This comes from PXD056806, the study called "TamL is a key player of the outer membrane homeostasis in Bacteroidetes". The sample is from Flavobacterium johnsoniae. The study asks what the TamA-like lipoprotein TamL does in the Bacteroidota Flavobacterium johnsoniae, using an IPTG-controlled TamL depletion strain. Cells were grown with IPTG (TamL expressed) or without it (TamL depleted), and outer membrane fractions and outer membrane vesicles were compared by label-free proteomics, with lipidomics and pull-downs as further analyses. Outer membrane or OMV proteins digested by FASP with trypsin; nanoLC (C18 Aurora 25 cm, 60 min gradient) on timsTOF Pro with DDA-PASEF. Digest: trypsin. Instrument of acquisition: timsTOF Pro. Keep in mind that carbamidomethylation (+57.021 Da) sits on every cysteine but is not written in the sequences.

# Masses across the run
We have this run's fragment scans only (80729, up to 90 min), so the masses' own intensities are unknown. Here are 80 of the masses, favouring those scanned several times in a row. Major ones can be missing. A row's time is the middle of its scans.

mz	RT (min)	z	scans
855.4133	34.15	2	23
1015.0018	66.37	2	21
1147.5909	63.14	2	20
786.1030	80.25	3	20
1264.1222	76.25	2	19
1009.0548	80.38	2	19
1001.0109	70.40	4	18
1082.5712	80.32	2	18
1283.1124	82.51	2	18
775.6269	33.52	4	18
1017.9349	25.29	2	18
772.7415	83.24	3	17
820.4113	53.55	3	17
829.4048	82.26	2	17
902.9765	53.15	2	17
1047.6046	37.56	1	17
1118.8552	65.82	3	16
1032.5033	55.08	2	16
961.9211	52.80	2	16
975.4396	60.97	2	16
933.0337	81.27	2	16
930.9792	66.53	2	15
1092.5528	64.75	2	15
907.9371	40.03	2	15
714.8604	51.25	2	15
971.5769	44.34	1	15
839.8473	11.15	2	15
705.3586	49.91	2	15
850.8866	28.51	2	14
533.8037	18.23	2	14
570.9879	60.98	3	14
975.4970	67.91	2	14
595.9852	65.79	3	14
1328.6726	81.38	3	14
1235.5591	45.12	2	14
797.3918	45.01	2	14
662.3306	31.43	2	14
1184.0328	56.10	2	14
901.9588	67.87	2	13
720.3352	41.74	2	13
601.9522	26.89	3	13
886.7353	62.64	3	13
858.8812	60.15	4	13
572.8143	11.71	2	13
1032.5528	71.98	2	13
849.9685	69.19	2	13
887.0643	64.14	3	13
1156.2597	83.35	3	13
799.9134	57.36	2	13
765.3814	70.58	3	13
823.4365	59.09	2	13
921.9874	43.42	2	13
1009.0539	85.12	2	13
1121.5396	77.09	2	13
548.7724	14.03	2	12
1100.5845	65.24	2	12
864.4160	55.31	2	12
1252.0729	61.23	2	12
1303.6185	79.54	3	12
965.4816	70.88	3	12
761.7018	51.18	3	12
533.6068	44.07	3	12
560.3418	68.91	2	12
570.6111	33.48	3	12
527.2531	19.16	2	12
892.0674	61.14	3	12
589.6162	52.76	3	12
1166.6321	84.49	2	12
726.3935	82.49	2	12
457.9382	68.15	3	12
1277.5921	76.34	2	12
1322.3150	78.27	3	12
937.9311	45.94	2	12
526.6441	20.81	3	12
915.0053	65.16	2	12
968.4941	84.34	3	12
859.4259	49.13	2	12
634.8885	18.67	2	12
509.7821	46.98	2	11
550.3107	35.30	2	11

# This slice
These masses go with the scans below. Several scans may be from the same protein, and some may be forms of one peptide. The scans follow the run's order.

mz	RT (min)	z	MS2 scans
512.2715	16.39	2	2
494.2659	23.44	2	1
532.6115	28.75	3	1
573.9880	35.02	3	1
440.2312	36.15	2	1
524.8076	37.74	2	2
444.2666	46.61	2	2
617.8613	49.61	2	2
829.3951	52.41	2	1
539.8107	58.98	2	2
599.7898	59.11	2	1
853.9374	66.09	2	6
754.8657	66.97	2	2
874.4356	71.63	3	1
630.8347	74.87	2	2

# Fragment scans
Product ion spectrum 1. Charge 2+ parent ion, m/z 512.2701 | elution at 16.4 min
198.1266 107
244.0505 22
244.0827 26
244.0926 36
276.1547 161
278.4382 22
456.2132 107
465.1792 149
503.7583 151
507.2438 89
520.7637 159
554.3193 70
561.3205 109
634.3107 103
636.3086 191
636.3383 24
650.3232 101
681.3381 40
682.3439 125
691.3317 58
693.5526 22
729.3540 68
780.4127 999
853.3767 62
Peak identities: 276.15 (y2+); 681.34 (y5+); 780.41 (y6+); 503.76 (p-NH3++)
Peptide: DKVEYLEK
Match confidence: 0.90
From: Transcriptional regulator, XRE family (Fjoh_3628, A5FDT1)

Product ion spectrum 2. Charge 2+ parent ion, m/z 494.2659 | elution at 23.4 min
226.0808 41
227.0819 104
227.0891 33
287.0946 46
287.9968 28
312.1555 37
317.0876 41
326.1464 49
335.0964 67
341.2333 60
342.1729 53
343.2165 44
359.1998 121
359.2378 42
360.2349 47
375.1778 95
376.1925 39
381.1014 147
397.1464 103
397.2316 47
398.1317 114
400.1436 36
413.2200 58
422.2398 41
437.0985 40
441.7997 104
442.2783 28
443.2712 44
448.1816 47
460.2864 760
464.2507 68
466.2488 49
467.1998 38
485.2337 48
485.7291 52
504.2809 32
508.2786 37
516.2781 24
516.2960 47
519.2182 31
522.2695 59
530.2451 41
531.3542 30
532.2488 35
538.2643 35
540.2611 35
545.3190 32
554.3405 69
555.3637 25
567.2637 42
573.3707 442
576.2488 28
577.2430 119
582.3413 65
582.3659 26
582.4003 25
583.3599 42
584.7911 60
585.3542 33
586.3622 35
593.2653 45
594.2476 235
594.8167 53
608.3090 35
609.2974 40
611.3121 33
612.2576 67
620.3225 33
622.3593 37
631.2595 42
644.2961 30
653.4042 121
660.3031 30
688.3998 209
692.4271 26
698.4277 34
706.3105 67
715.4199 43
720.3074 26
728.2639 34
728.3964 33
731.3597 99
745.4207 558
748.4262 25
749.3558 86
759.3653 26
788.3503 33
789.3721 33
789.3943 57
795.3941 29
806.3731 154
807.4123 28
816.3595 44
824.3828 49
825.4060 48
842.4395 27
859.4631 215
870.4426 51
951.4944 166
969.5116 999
Peak identities: 359.24 (y3+); 460.29 (y4+); 573.37 (y5+); 688.40 (y6+); 745.42 (y7+); 859.46 (y8+); 442.28 (y4-H2O+); 555.36 (y5-H2O+); 728.40 (y7-NH3+); 842.44 (y8-NH3+); 226.08 (b2-NH3+); 397.15 (b4-H2O+); 398.13 (b4-NH3+); 612.26 (b6-NH3+); 795.39 (b8-H2O+)
Peptide: QNGDITALR
Match confidence: 0.99
From: TonB-dependent receptor (Fjoh_1875, A5FIR8)

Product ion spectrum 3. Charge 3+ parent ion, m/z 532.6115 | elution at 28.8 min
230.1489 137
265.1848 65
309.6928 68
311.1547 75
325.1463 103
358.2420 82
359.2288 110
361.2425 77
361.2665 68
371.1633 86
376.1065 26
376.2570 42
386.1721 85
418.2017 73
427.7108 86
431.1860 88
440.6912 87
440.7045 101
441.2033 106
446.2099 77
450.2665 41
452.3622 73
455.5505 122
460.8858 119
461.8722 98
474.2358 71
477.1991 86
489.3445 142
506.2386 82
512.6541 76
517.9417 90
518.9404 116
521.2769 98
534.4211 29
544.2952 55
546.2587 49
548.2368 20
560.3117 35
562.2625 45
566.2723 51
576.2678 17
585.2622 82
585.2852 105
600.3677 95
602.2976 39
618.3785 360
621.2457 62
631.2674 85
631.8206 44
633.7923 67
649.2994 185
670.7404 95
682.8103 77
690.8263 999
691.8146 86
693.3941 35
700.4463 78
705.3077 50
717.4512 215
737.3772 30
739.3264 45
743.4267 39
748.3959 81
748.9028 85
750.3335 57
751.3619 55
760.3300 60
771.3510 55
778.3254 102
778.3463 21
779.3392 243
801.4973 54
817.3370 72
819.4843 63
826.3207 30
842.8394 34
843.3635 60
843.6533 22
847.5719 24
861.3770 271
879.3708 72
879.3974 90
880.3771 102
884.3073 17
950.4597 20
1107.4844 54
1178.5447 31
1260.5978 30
Peak identities: 376.26 (y3+); 489.34 (y4+); 618.38 (y5+); 309.69 (y5++); 717.45 (y6+); 359.23 (y6++); 649.30 (b5+); 325.15 (b5++); 778.35 (b6+); 879.40 (b7+); 1107.48 (b9+); 358.24 (y3-H2O+); 600.37 (y5-H2O+); 760.33 (b6-H2O+); 861.38 (b7-H2O+); 431.19 (b7-H2O++); 562.26 (internal REFE)
Peptide: TDREFETVELTKK
Match confidence: 0.99
From: DUF4861 domain-containing protein (SAMN05444388_11263, A0A1M5TVU9)

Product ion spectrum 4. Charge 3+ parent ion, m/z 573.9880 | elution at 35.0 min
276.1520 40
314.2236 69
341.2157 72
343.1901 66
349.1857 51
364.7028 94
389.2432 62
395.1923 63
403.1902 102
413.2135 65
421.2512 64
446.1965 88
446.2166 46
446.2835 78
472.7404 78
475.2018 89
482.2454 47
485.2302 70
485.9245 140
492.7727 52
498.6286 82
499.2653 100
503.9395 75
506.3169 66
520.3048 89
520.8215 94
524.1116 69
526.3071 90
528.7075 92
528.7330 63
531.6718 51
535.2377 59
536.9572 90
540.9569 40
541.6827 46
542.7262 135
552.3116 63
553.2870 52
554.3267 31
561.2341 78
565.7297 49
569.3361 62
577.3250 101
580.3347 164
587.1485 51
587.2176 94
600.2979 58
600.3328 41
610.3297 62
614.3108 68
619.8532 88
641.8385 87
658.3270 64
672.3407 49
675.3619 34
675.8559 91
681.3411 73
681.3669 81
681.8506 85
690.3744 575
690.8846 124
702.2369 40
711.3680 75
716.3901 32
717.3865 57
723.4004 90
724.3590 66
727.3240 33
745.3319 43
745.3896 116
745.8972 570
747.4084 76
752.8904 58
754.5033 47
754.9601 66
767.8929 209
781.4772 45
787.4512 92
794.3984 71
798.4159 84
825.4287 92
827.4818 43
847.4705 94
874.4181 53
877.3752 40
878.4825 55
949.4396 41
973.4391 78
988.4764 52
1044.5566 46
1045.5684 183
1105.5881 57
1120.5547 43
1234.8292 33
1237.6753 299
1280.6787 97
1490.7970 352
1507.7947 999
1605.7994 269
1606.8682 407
Peak identities: 276.15 (y2+); 389.24 (y3+); 552.31 (y4+); 681.34 (y5+); 1280.68 (y10+); 690.37 (y11++); 1507.79 (y12+); 1606.87 (y13+); 341.22 (b3+); 569.34 (b5+); 520.30 (b9++); 681.37 (y11-H2O++); 681.85 (y11-NH3++); 1490.80 (y12-NH3+); 745.39 (y12-H2O++); 745.90 (y12-NH3++); 535.24 (internal EYLE)
Peptide: LVQVEKDKVEYLEK
Match confidence: 0.95
From: a variant or close relative of Transcriptional regulator, XRE family (Fjoh_3628, A5FDT1)

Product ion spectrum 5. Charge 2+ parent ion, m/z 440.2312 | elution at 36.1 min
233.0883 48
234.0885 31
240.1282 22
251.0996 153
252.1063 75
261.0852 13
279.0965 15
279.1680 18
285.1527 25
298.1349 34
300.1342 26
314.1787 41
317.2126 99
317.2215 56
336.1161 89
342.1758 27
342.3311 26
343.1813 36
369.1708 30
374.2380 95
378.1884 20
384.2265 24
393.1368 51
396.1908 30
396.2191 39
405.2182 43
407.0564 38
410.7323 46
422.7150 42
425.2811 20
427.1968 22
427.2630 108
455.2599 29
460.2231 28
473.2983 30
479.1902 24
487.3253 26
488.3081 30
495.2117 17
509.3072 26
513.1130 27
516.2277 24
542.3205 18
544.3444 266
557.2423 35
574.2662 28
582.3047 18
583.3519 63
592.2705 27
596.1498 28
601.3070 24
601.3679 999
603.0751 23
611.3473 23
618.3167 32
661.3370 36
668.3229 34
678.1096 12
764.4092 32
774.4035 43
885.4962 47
Peak identities: 317.22 (y3+); 374.24 (y4+); 487.33 (y5+); 544.34 (y6+); 601.37 (y7+); 279.10 (b2+); 336.12 (b3+); 393.14 (b4+); 261.09 (b2-H2O+); 251.10 (a2+); 285.15 (internal GGIG)
Peptide: DYGGIGGLK
Match confidence: 0.99
From: TonB-dependent receptor (Fjoh_1875, A5FIR8)

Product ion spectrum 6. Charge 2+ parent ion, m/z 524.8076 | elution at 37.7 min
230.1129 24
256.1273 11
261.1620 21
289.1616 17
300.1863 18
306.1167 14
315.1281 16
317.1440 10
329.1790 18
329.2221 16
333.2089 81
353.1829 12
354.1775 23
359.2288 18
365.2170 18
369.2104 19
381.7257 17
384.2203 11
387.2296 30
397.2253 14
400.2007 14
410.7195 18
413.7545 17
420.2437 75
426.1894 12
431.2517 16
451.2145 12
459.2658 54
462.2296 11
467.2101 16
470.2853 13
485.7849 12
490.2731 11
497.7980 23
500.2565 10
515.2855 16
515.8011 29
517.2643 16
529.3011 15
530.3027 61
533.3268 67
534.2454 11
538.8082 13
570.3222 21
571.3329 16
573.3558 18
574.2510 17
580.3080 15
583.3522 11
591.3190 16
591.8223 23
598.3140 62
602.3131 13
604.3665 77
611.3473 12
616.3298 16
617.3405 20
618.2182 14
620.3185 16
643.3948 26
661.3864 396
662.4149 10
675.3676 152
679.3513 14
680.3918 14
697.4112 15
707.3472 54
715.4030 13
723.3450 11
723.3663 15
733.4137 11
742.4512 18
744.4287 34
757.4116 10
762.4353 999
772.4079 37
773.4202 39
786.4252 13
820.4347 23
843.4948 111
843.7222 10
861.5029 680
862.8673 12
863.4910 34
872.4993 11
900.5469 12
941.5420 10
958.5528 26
Peak identities: 333.21 (y3+); 420.24 (y4+); 533.33 (y5+); 604.37 (y6+); 661.39 (y7+); 762.44 (y8+); 381.73 (y8++); 861.50 (y9+); 431.25 (y9++); 387.23 (b4+); 515.29 (b6+); 715.40 (b8+); 744.43 (y8-H2O+); 843.49 (y9-H2O+); 369.21 (b4-H2O+); 359.23 (a4+); 515.80 (p-NH3++); 230.11 (internal TGA); 329.18 (internal VTGA)
Peptide: SVVTGAISSVK picked at isotope +1
Match confidence: 0.90
From: TonB-linked outer membrane protein, SusC/RagA family (SAMN05444388_101374, A0A1M5GE35)

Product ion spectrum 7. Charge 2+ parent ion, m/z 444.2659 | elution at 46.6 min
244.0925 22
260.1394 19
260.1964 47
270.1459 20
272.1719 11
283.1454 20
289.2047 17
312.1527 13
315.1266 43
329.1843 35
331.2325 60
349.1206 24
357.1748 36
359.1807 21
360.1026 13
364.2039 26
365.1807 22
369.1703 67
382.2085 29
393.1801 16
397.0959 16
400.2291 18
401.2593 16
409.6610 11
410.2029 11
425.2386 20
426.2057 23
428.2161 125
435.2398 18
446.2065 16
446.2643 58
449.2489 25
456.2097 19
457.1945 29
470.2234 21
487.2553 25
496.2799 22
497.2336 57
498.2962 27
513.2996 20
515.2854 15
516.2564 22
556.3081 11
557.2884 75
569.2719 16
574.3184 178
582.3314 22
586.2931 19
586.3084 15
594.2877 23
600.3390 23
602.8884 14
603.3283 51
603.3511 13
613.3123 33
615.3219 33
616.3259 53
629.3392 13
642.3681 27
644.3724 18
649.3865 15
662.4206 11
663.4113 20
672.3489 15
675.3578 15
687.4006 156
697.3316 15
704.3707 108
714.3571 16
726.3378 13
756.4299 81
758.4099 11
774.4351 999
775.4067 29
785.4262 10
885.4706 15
Peak identities: 260.20 (y2+); 331.23 (y3+); 446.26 (y4+); 574.32 (y5+); 687.40 (y6+); 774.44 (y7+); 557.29 (b5+); 556.31 (y5-H2O+); 756.43 (y7-H2O+); 425.24 (b4-NH3+); 244.09 (internal QD); 315.13 (internal QDA); 329.18 (internal SIQ); 357.17 (internal IQD); 428.22 (internal IQDA)
Peptide: ISIQDAIK
Match confidence: 0.99
From: N-acetylmuramoyl-L-alanine amidase (SAMN05444388_10255, A0A1M6XRN2)

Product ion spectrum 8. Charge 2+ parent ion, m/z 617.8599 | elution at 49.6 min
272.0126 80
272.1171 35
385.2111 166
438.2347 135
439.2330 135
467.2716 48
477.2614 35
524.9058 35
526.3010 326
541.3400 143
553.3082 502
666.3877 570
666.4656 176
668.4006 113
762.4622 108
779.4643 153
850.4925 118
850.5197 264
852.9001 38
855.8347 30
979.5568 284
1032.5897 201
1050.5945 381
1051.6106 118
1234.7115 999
Peak identities: 553.31 (y4+); 666.39 (y5+); 779.46 (y6+); 850.52 (y7+); 979.56 (y8+); 1050.59 (y9+); 385.21 (b4+); 762.46 (y6-NH3+); 1032.59 (y9-H2O+); 438.23 (b5-H2O+); 1234.71 (p+)
Peptide: AIAEAILSYKR
Match confidence: 0.99
From: N-acetylmuramoyl-L-alanine amidase (SAMN05444388_10255, A0A1M6XRN2)

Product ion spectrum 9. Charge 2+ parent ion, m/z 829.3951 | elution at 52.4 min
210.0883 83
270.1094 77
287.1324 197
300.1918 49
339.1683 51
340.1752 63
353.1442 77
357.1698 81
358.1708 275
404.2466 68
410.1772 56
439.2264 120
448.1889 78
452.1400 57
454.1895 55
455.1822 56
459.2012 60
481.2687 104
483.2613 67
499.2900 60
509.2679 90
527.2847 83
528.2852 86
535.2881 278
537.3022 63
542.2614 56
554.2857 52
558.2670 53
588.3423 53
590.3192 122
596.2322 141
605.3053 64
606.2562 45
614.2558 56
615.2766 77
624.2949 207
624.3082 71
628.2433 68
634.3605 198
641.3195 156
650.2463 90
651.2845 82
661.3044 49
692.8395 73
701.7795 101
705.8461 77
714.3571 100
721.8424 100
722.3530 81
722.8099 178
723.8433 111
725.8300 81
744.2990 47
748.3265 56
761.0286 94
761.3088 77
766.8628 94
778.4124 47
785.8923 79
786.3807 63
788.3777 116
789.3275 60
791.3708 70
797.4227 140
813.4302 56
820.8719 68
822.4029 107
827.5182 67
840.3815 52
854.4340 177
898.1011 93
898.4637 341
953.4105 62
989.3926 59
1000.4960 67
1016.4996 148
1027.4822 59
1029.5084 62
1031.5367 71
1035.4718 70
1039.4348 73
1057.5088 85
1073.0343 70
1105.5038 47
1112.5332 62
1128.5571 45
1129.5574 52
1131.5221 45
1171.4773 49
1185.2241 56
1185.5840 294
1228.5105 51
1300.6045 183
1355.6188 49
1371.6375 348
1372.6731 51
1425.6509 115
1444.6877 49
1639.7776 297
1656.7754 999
Peak identities: 404.25 (y4+); 535.29 (y5+); 634.36 (y6+); 797.42 (y7+); 898.46 (y8+); 1128.56 (y10+); 1185.58 (y11+); 1300.60 (y12+); 1371.64 (y13+); 721.84 (y14++); 287.13 (b3+); 358.17 (b4+); 1425.65 (y14-NH3+); 270.11 (b3-NH3+); 455.18 (b5-H2O+); 820.87 (p-NH3++); 1129.56 (y10+ isotope)
Peptide: NTAADGTETYVMGLSK
Match confidence: 0.99
From: N-acetylmuramoyl-L-alanine amidase (SAMN05444388_10255, A0A1M6XRN2)

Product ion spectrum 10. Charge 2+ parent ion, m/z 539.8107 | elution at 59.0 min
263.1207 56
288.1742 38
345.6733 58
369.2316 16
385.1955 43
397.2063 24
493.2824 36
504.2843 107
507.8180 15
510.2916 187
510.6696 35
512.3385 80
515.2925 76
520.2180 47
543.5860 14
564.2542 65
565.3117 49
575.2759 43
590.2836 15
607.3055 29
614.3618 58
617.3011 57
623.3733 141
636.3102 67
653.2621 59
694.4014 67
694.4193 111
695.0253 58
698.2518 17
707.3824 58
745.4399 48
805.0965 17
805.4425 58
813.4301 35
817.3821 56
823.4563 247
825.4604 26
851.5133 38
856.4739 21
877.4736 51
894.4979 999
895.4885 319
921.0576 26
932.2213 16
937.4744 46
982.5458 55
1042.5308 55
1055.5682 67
Compared with scan 8, this peptide measures about 156.10 Da lighter. Moved by the same mass: scan 8's y4+ to 397.21 (y3+ here), y5+ to 510.29 (y4+ here), y6+ to 623.37 (y5+ here), y7+ to 694.42 (y6+ here), y8+ to 823.46 (y7+ here).
Peak identities: 397.21 (y3+); 510.29 (y4+); 623.37 (y5+); 694.42 (y6+); 823.46 (y7+); 894.50 (y8+); 504.28 (y9++); 805.44 (y7-H2O+); 877.47 (y8-NH3+)
Peptide: AIAEAILSYK
Match confidence: 0.99
From: N-acetylmuramoyl-L-alanine amidase (SAMN05444388_10255, A0A1M6XRN2)

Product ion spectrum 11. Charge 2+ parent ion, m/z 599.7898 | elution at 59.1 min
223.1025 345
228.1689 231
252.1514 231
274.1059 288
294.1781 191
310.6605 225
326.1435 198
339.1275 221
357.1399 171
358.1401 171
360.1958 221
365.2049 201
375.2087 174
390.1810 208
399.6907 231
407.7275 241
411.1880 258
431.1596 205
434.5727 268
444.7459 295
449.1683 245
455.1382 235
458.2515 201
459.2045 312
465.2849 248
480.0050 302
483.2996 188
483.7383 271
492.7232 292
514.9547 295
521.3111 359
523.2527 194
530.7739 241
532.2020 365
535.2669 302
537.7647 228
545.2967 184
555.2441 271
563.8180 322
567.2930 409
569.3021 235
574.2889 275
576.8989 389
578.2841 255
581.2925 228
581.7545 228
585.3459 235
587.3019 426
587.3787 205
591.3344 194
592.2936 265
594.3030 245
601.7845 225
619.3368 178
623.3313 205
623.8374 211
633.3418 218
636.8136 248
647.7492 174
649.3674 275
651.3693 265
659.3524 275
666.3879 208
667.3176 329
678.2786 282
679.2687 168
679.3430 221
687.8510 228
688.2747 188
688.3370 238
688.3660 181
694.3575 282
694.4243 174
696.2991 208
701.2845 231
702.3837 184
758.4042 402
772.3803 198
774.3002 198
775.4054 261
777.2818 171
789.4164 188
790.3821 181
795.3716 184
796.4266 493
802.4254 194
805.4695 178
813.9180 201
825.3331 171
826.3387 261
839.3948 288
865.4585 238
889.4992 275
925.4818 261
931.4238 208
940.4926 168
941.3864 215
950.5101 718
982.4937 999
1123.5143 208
Peak identities: 521.31 (y4+); 649.37 (y5+); 796.43 (y6+); 925.48 (y7+); 982.49 (y8+); 274.11 (b3+); 678.28 (b6+); 825.33 (b7+); 532.20 (b5-H2O+)
Peptide: TN(deam)GEFQFNLK
Match confidence: 0.75
From: DUF1508 domain-containing protein (Fjoh_4207, A5FC54), if the peptide is right

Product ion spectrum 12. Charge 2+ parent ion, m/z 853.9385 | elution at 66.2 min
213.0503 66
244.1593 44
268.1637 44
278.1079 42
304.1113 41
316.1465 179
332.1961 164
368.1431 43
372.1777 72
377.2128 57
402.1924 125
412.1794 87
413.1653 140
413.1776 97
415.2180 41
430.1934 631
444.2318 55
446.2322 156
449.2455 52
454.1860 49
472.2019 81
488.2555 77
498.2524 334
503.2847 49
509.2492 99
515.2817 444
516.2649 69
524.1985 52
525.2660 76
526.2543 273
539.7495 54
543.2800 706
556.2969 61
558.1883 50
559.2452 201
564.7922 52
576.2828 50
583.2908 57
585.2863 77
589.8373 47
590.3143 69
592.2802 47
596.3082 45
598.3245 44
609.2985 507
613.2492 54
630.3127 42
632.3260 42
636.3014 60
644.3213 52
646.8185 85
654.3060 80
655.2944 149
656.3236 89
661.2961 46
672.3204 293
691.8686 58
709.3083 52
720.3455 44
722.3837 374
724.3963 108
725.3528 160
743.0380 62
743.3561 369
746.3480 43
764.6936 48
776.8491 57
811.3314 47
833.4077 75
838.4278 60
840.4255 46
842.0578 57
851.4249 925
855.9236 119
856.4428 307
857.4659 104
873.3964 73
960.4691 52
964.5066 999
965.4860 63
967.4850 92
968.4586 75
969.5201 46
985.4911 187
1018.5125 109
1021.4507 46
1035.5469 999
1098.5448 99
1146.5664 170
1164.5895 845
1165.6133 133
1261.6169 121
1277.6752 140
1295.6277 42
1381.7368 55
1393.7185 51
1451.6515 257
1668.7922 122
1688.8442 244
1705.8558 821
Peak identities: 332.20 (y3+); 446.23 (y4+); 609.30 (y5+); 722.38 (y6+); 851.42 (y7+); 964.51 (y8+); 1035.55 (y9+); 1164.59 (y10+); 1277.68 (y11+); 316.15 (b3+); 430.19 (b4+); 543.28 (b5+); 672.32 (b6+); 743.36 (b7+); 856.44 (b8+); 985.49 (b9+); 833.41 (y7-H2O+); 1018.51 (y9-NH3+); 412.18 (b4-H2O+); 413.17 (b4-NH3+); 525.27 (b5-H2O+); 526.25 (b5-NH3+); 654.31 (b6-H2O+); 655.29 (b6-NH3+); 725.35 (b7-H2O+); 838.43 (b8-H2O+); 968.46 (b9-NH3+); 515.28 (a5+); 644.32 (a6+); 472.20 (internal DNIE)
Peptide: SLDNIEAIELYNGQK
Match confidence: 0.99
From: TonB-dependent receptor (Fjoh_1875, A5FIR8)

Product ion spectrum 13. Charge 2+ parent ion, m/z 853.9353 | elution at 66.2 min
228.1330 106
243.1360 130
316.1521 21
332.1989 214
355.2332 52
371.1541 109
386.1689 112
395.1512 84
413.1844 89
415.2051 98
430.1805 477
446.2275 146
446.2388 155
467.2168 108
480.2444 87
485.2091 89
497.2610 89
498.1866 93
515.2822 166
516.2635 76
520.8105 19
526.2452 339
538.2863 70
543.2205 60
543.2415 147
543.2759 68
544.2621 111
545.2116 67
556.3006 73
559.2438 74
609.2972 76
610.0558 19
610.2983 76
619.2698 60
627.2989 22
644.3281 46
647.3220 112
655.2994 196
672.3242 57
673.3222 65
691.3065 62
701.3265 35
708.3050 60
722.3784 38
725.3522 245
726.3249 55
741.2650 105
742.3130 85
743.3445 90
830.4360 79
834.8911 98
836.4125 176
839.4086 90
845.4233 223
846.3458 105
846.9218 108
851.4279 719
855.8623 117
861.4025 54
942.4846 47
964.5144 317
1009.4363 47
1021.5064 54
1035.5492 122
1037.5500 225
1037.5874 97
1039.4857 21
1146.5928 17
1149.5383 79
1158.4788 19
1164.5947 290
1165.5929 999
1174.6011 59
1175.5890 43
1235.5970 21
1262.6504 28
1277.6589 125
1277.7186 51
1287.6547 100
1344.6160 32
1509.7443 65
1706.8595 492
The same precursor as scan 12 and at about the same time. The peaks in common include that scan's y4+, y5+, y6+, y7+, y8+, y9+, y10+ and y11+.
Peak identities: 332.20 (y3+); 446.24 (y4+); 609.30 (y5+); 722.38 (y6+); 851.43 (y7+); 964.51 (y8+); 1035.55 (y9+); 1164.59 (y10+); 1277.66 (y11+); 316.15 (b3+); 543.28 (b5+); 672.32 (b6+); 743.34 (b7+); 1146.59 (y10-H2O+); 526.25 (b5-NH3+); 655.30 (b6-NH3+); 725.35 (b7-H2O+); 726.32 (b7-NH3+); 839.41 (b8-NH3+); 515.28 (a5+); 644.33 (a6+); 845.42 (p-NH3++); 1706.86 (p+)
Peptide: SLDNIEAIELYNGQK
Match confidence: 0.99
From: TonB-dependent receptor (Fjoh_1875, A5FIR8)

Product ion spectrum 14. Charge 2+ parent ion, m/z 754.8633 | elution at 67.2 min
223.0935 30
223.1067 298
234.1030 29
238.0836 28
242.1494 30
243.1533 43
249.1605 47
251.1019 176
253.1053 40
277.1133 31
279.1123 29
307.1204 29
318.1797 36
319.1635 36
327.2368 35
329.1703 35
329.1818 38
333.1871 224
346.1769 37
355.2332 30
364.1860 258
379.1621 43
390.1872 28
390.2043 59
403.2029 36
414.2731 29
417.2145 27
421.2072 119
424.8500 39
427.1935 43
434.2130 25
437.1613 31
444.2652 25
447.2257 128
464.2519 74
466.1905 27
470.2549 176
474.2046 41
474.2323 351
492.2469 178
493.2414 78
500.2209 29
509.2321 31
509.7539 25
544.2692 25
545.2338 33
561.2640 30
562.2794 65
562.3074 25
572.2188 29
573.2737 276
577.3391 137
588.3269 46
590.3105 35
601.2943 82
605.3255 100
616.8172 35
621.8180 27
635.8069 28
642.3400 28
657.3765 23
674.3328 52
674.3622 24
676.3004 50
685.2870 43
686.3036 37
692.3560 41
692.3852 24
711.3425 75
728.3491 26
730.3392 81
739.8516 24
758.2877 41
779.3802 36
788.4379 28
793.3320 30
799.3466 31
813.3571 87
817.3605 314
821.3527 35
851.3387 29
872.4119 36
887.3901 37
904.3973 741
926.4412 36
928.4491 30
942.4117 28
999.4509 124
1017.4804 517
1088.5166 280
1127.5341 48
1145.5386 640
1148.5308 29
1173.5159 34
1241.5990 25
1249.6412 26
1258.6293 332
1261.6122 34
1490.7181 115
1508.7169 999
Peak identities: 333.19 (y2+); 470.25 (y3+); 601.29 (y4+); 730.34 (y5+); 817.36 (y6+); 904.40 (y7+); 1017.48 (y8+); 1088.52 (y9+); 1145.54 (y10+); 573.27 (y10++); 1258.63 (y11+); 711.34 (y12++); 251.10 (b2+); 364.19 (b3+); 421.21 (b4+); 492.25 (b5+); 605.33 (b6+); 692.36 (b7+); 779.38 (b8+); 799.35 (y6-H2O+); 1127.53 (y10-H2O+); 1241.60 (y11-NH3+); 346.18 (b3-H2O+); 403.20 (b4-H2O+); 474.23 (b5-H2O+); 674.36 (b7-H2O+); 223.11 (a2+); 464.25 (a5+); 1508.72 (p+); 242.15 (internal LGA); 329.18 (internal GAIS); 355.23 (internal LGAI)
Peptide: SYLGAISSEMHWK
Match confidence: 0.50
Lower-ranked matches: SYLGALSSEMHWK 0.50
Leucine and isoleucine cannot be told apart here.
From: TonB-dependent receptor (Fjoh_1875, A5FIR8)

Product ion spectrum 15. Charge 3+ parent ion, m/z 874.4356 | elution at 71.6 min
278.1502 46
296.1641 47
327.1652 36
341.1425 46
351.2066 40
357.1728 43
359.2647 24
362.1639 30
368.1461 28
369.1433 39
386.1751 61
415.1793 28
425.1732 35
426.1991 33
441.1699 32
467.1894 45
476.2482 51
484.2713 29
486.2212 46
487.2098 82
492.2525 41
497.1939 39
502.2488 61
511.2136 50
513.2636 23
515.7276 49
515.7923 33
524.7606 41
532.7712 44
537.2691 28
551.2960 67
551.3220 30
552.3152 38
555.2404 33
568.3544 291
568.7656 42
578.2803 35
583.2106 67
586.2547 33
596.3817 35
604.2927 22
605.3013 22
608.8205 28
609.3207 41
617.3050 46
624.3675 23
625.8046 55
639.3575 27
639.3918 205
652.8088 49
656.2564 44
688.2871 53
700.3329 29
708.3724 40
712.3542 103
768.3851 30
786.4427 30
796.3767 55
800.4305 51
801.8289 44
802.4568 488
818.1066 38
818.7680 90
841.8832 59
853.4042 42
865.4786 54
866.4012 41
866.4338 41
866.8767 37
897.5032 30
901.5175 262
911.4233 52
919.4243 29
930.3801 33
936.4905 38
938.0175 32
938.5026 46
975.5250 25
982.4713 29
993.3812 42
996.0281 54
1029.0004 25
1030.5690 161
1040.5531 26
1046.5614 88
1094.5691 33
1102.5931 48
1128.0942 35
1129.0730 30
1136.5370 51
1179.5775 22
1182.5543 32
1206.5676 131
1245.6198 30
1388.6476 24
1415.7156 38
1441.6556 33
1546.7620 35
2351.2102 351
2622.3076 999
Peak identities: no assignments
Peptide: unassigned

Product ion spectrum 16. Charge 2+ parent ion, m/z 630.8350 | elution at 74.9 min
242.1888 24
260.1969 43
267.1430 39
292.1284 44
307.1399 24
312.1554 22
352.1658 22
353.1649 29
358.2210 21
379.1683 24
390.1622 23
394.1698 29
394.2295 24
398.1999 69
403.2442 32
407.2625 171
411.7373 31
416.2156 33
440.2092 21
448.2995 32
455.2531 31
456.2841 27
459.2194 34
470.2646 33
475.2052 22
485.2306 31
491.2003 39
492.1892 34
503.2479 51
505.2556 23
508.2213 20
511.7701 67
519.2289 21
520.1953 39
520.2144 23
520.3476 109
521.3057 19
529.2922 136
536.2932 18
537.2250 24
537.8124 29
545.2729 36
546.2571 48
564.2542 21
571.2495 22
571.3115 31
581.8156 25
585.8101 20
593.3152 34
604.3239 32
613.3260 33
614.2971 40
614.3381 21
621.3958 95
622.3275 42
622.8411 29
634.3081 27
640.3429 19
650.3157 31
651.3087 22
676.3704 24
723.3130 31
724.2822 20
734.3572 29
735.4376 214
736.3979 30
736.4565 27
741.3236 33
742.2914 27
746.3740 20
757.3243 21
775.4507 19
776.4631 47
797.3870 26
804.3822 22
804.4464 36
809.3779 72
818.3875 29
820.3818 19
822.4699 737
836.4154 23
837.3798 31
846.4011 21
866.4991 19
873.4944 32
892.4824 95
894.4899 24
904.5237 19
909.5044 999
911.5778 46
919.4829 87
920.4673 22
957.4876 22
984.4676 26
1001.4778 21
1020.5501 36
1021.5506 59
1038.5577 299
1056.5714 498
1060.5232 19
Peak identities: 260.20 (y2+); 407.26 (y3+); 520.35 (y4+); 621.40 (y5+); 735.44 (y6+); 822.47 (y7+); 411.74 (y7++); 909.50 (y8+); 455.25 (y8++); 1056.57 (y9+); 352.17 (b3+); 741.32 (b7+); 1001.48 (b9+); 804.45 (y7-H2O+); 892.48 (y8-NH3+); 1038.56 (y9-H2O+); 593.32 (y10-H2O++); 508.22 (b5-H2O+); 723.31 (b7-H2O+); 724.28 (b7-NH3+); 837.38 (b8-NH3+); 622.33 (p-NH3++); 390.16 (internal SSNT); 416.22 (internal SNTL)
Peptide: GFFSSNTLFLK
Match confidence: 0.99
From: TonB-dependent receptor (Fjoh_1875, A5FIR8)

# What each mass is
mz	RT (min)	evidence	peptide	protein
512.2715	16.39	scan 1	DKVEYLEK	Transcriptional regulator, XRE family (A5FDT1)
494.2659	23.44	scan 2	QNGDITALR	TonB-dependent receptor (A5FIR8)
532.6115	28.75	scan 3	TDREFETVELTKK	DUF4861 domain-containing protein (A0A1M5TVU9)
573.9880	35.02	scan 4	LVQVEKDKVEYLEK	a variant or close relative of Transcriptional regulator, XRE family (A5FDT1)
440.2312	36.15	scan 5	DYGGIGGLK	TonB-dependent receptor (A5FIR8)
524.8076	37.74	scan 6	SVVTGAISSVK picked at isotope +1	TonB-linked outer membrane protein, SusC/RagA family (A0A1M5GE35)
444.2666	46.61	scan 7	ISIQDAIK	N-acetylmuramoyl-L-alanine amidase (A0A1M6XRN2)
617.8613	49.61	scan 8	AIAEAILSYKR	N-acetylmuramoyl-L-alanine amidase (A0A1M6XRN2)
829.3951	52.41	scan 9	NTAADGTETYVMGLSK	N-acetylmuramoyl-L-alanine amidase (A0A1M6XRN2)
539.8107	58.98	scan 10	AIAEAILSYK	N-acetylmuramoyl-L-alanine amidase (A0A1M6XRN2)
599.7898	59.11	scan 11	TN(deam)GEFQFNLK (uncertain)	DUF1508 domain-containing protein (A5FC54), if the peptide is right
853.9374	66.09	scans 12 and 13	SLDNIEAIELYNGQK	TonB-dependent receptor (A5FIR8)
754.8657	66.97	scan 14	SYLGAISSEMHWK (I or L uncertain)	TonB-dependent receptor (A5FIR8)
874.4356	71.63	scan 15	no label	-
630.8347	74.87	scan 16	GFFSSNTLFLK	TonB-dependent receptor (A5FIR8)

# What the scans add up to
- Scans 1 and 4: 2 peptides of Transcriptional regulator, XRE family (Fjoh_3628, A5FDT1) or of its close relatives.
- Scans 2, 5, 12, 13, 14 and 16: 5 peptides of TonB-dependent receptor (Fjoh_1875, A5FIR8). These scans cover residues 97-105, 140-154, 163-173, 245-253 and 392-404 of its 681 residues.
- Scans 7, 8, 9 and 10: 4 peptides of N-acetylmuramoyl-L-alanine amidase (SAMN05444388_10255, A0A1M6XRN2). These scans cover residues 111-126, 243-253 and 366-373 of its 373 residues.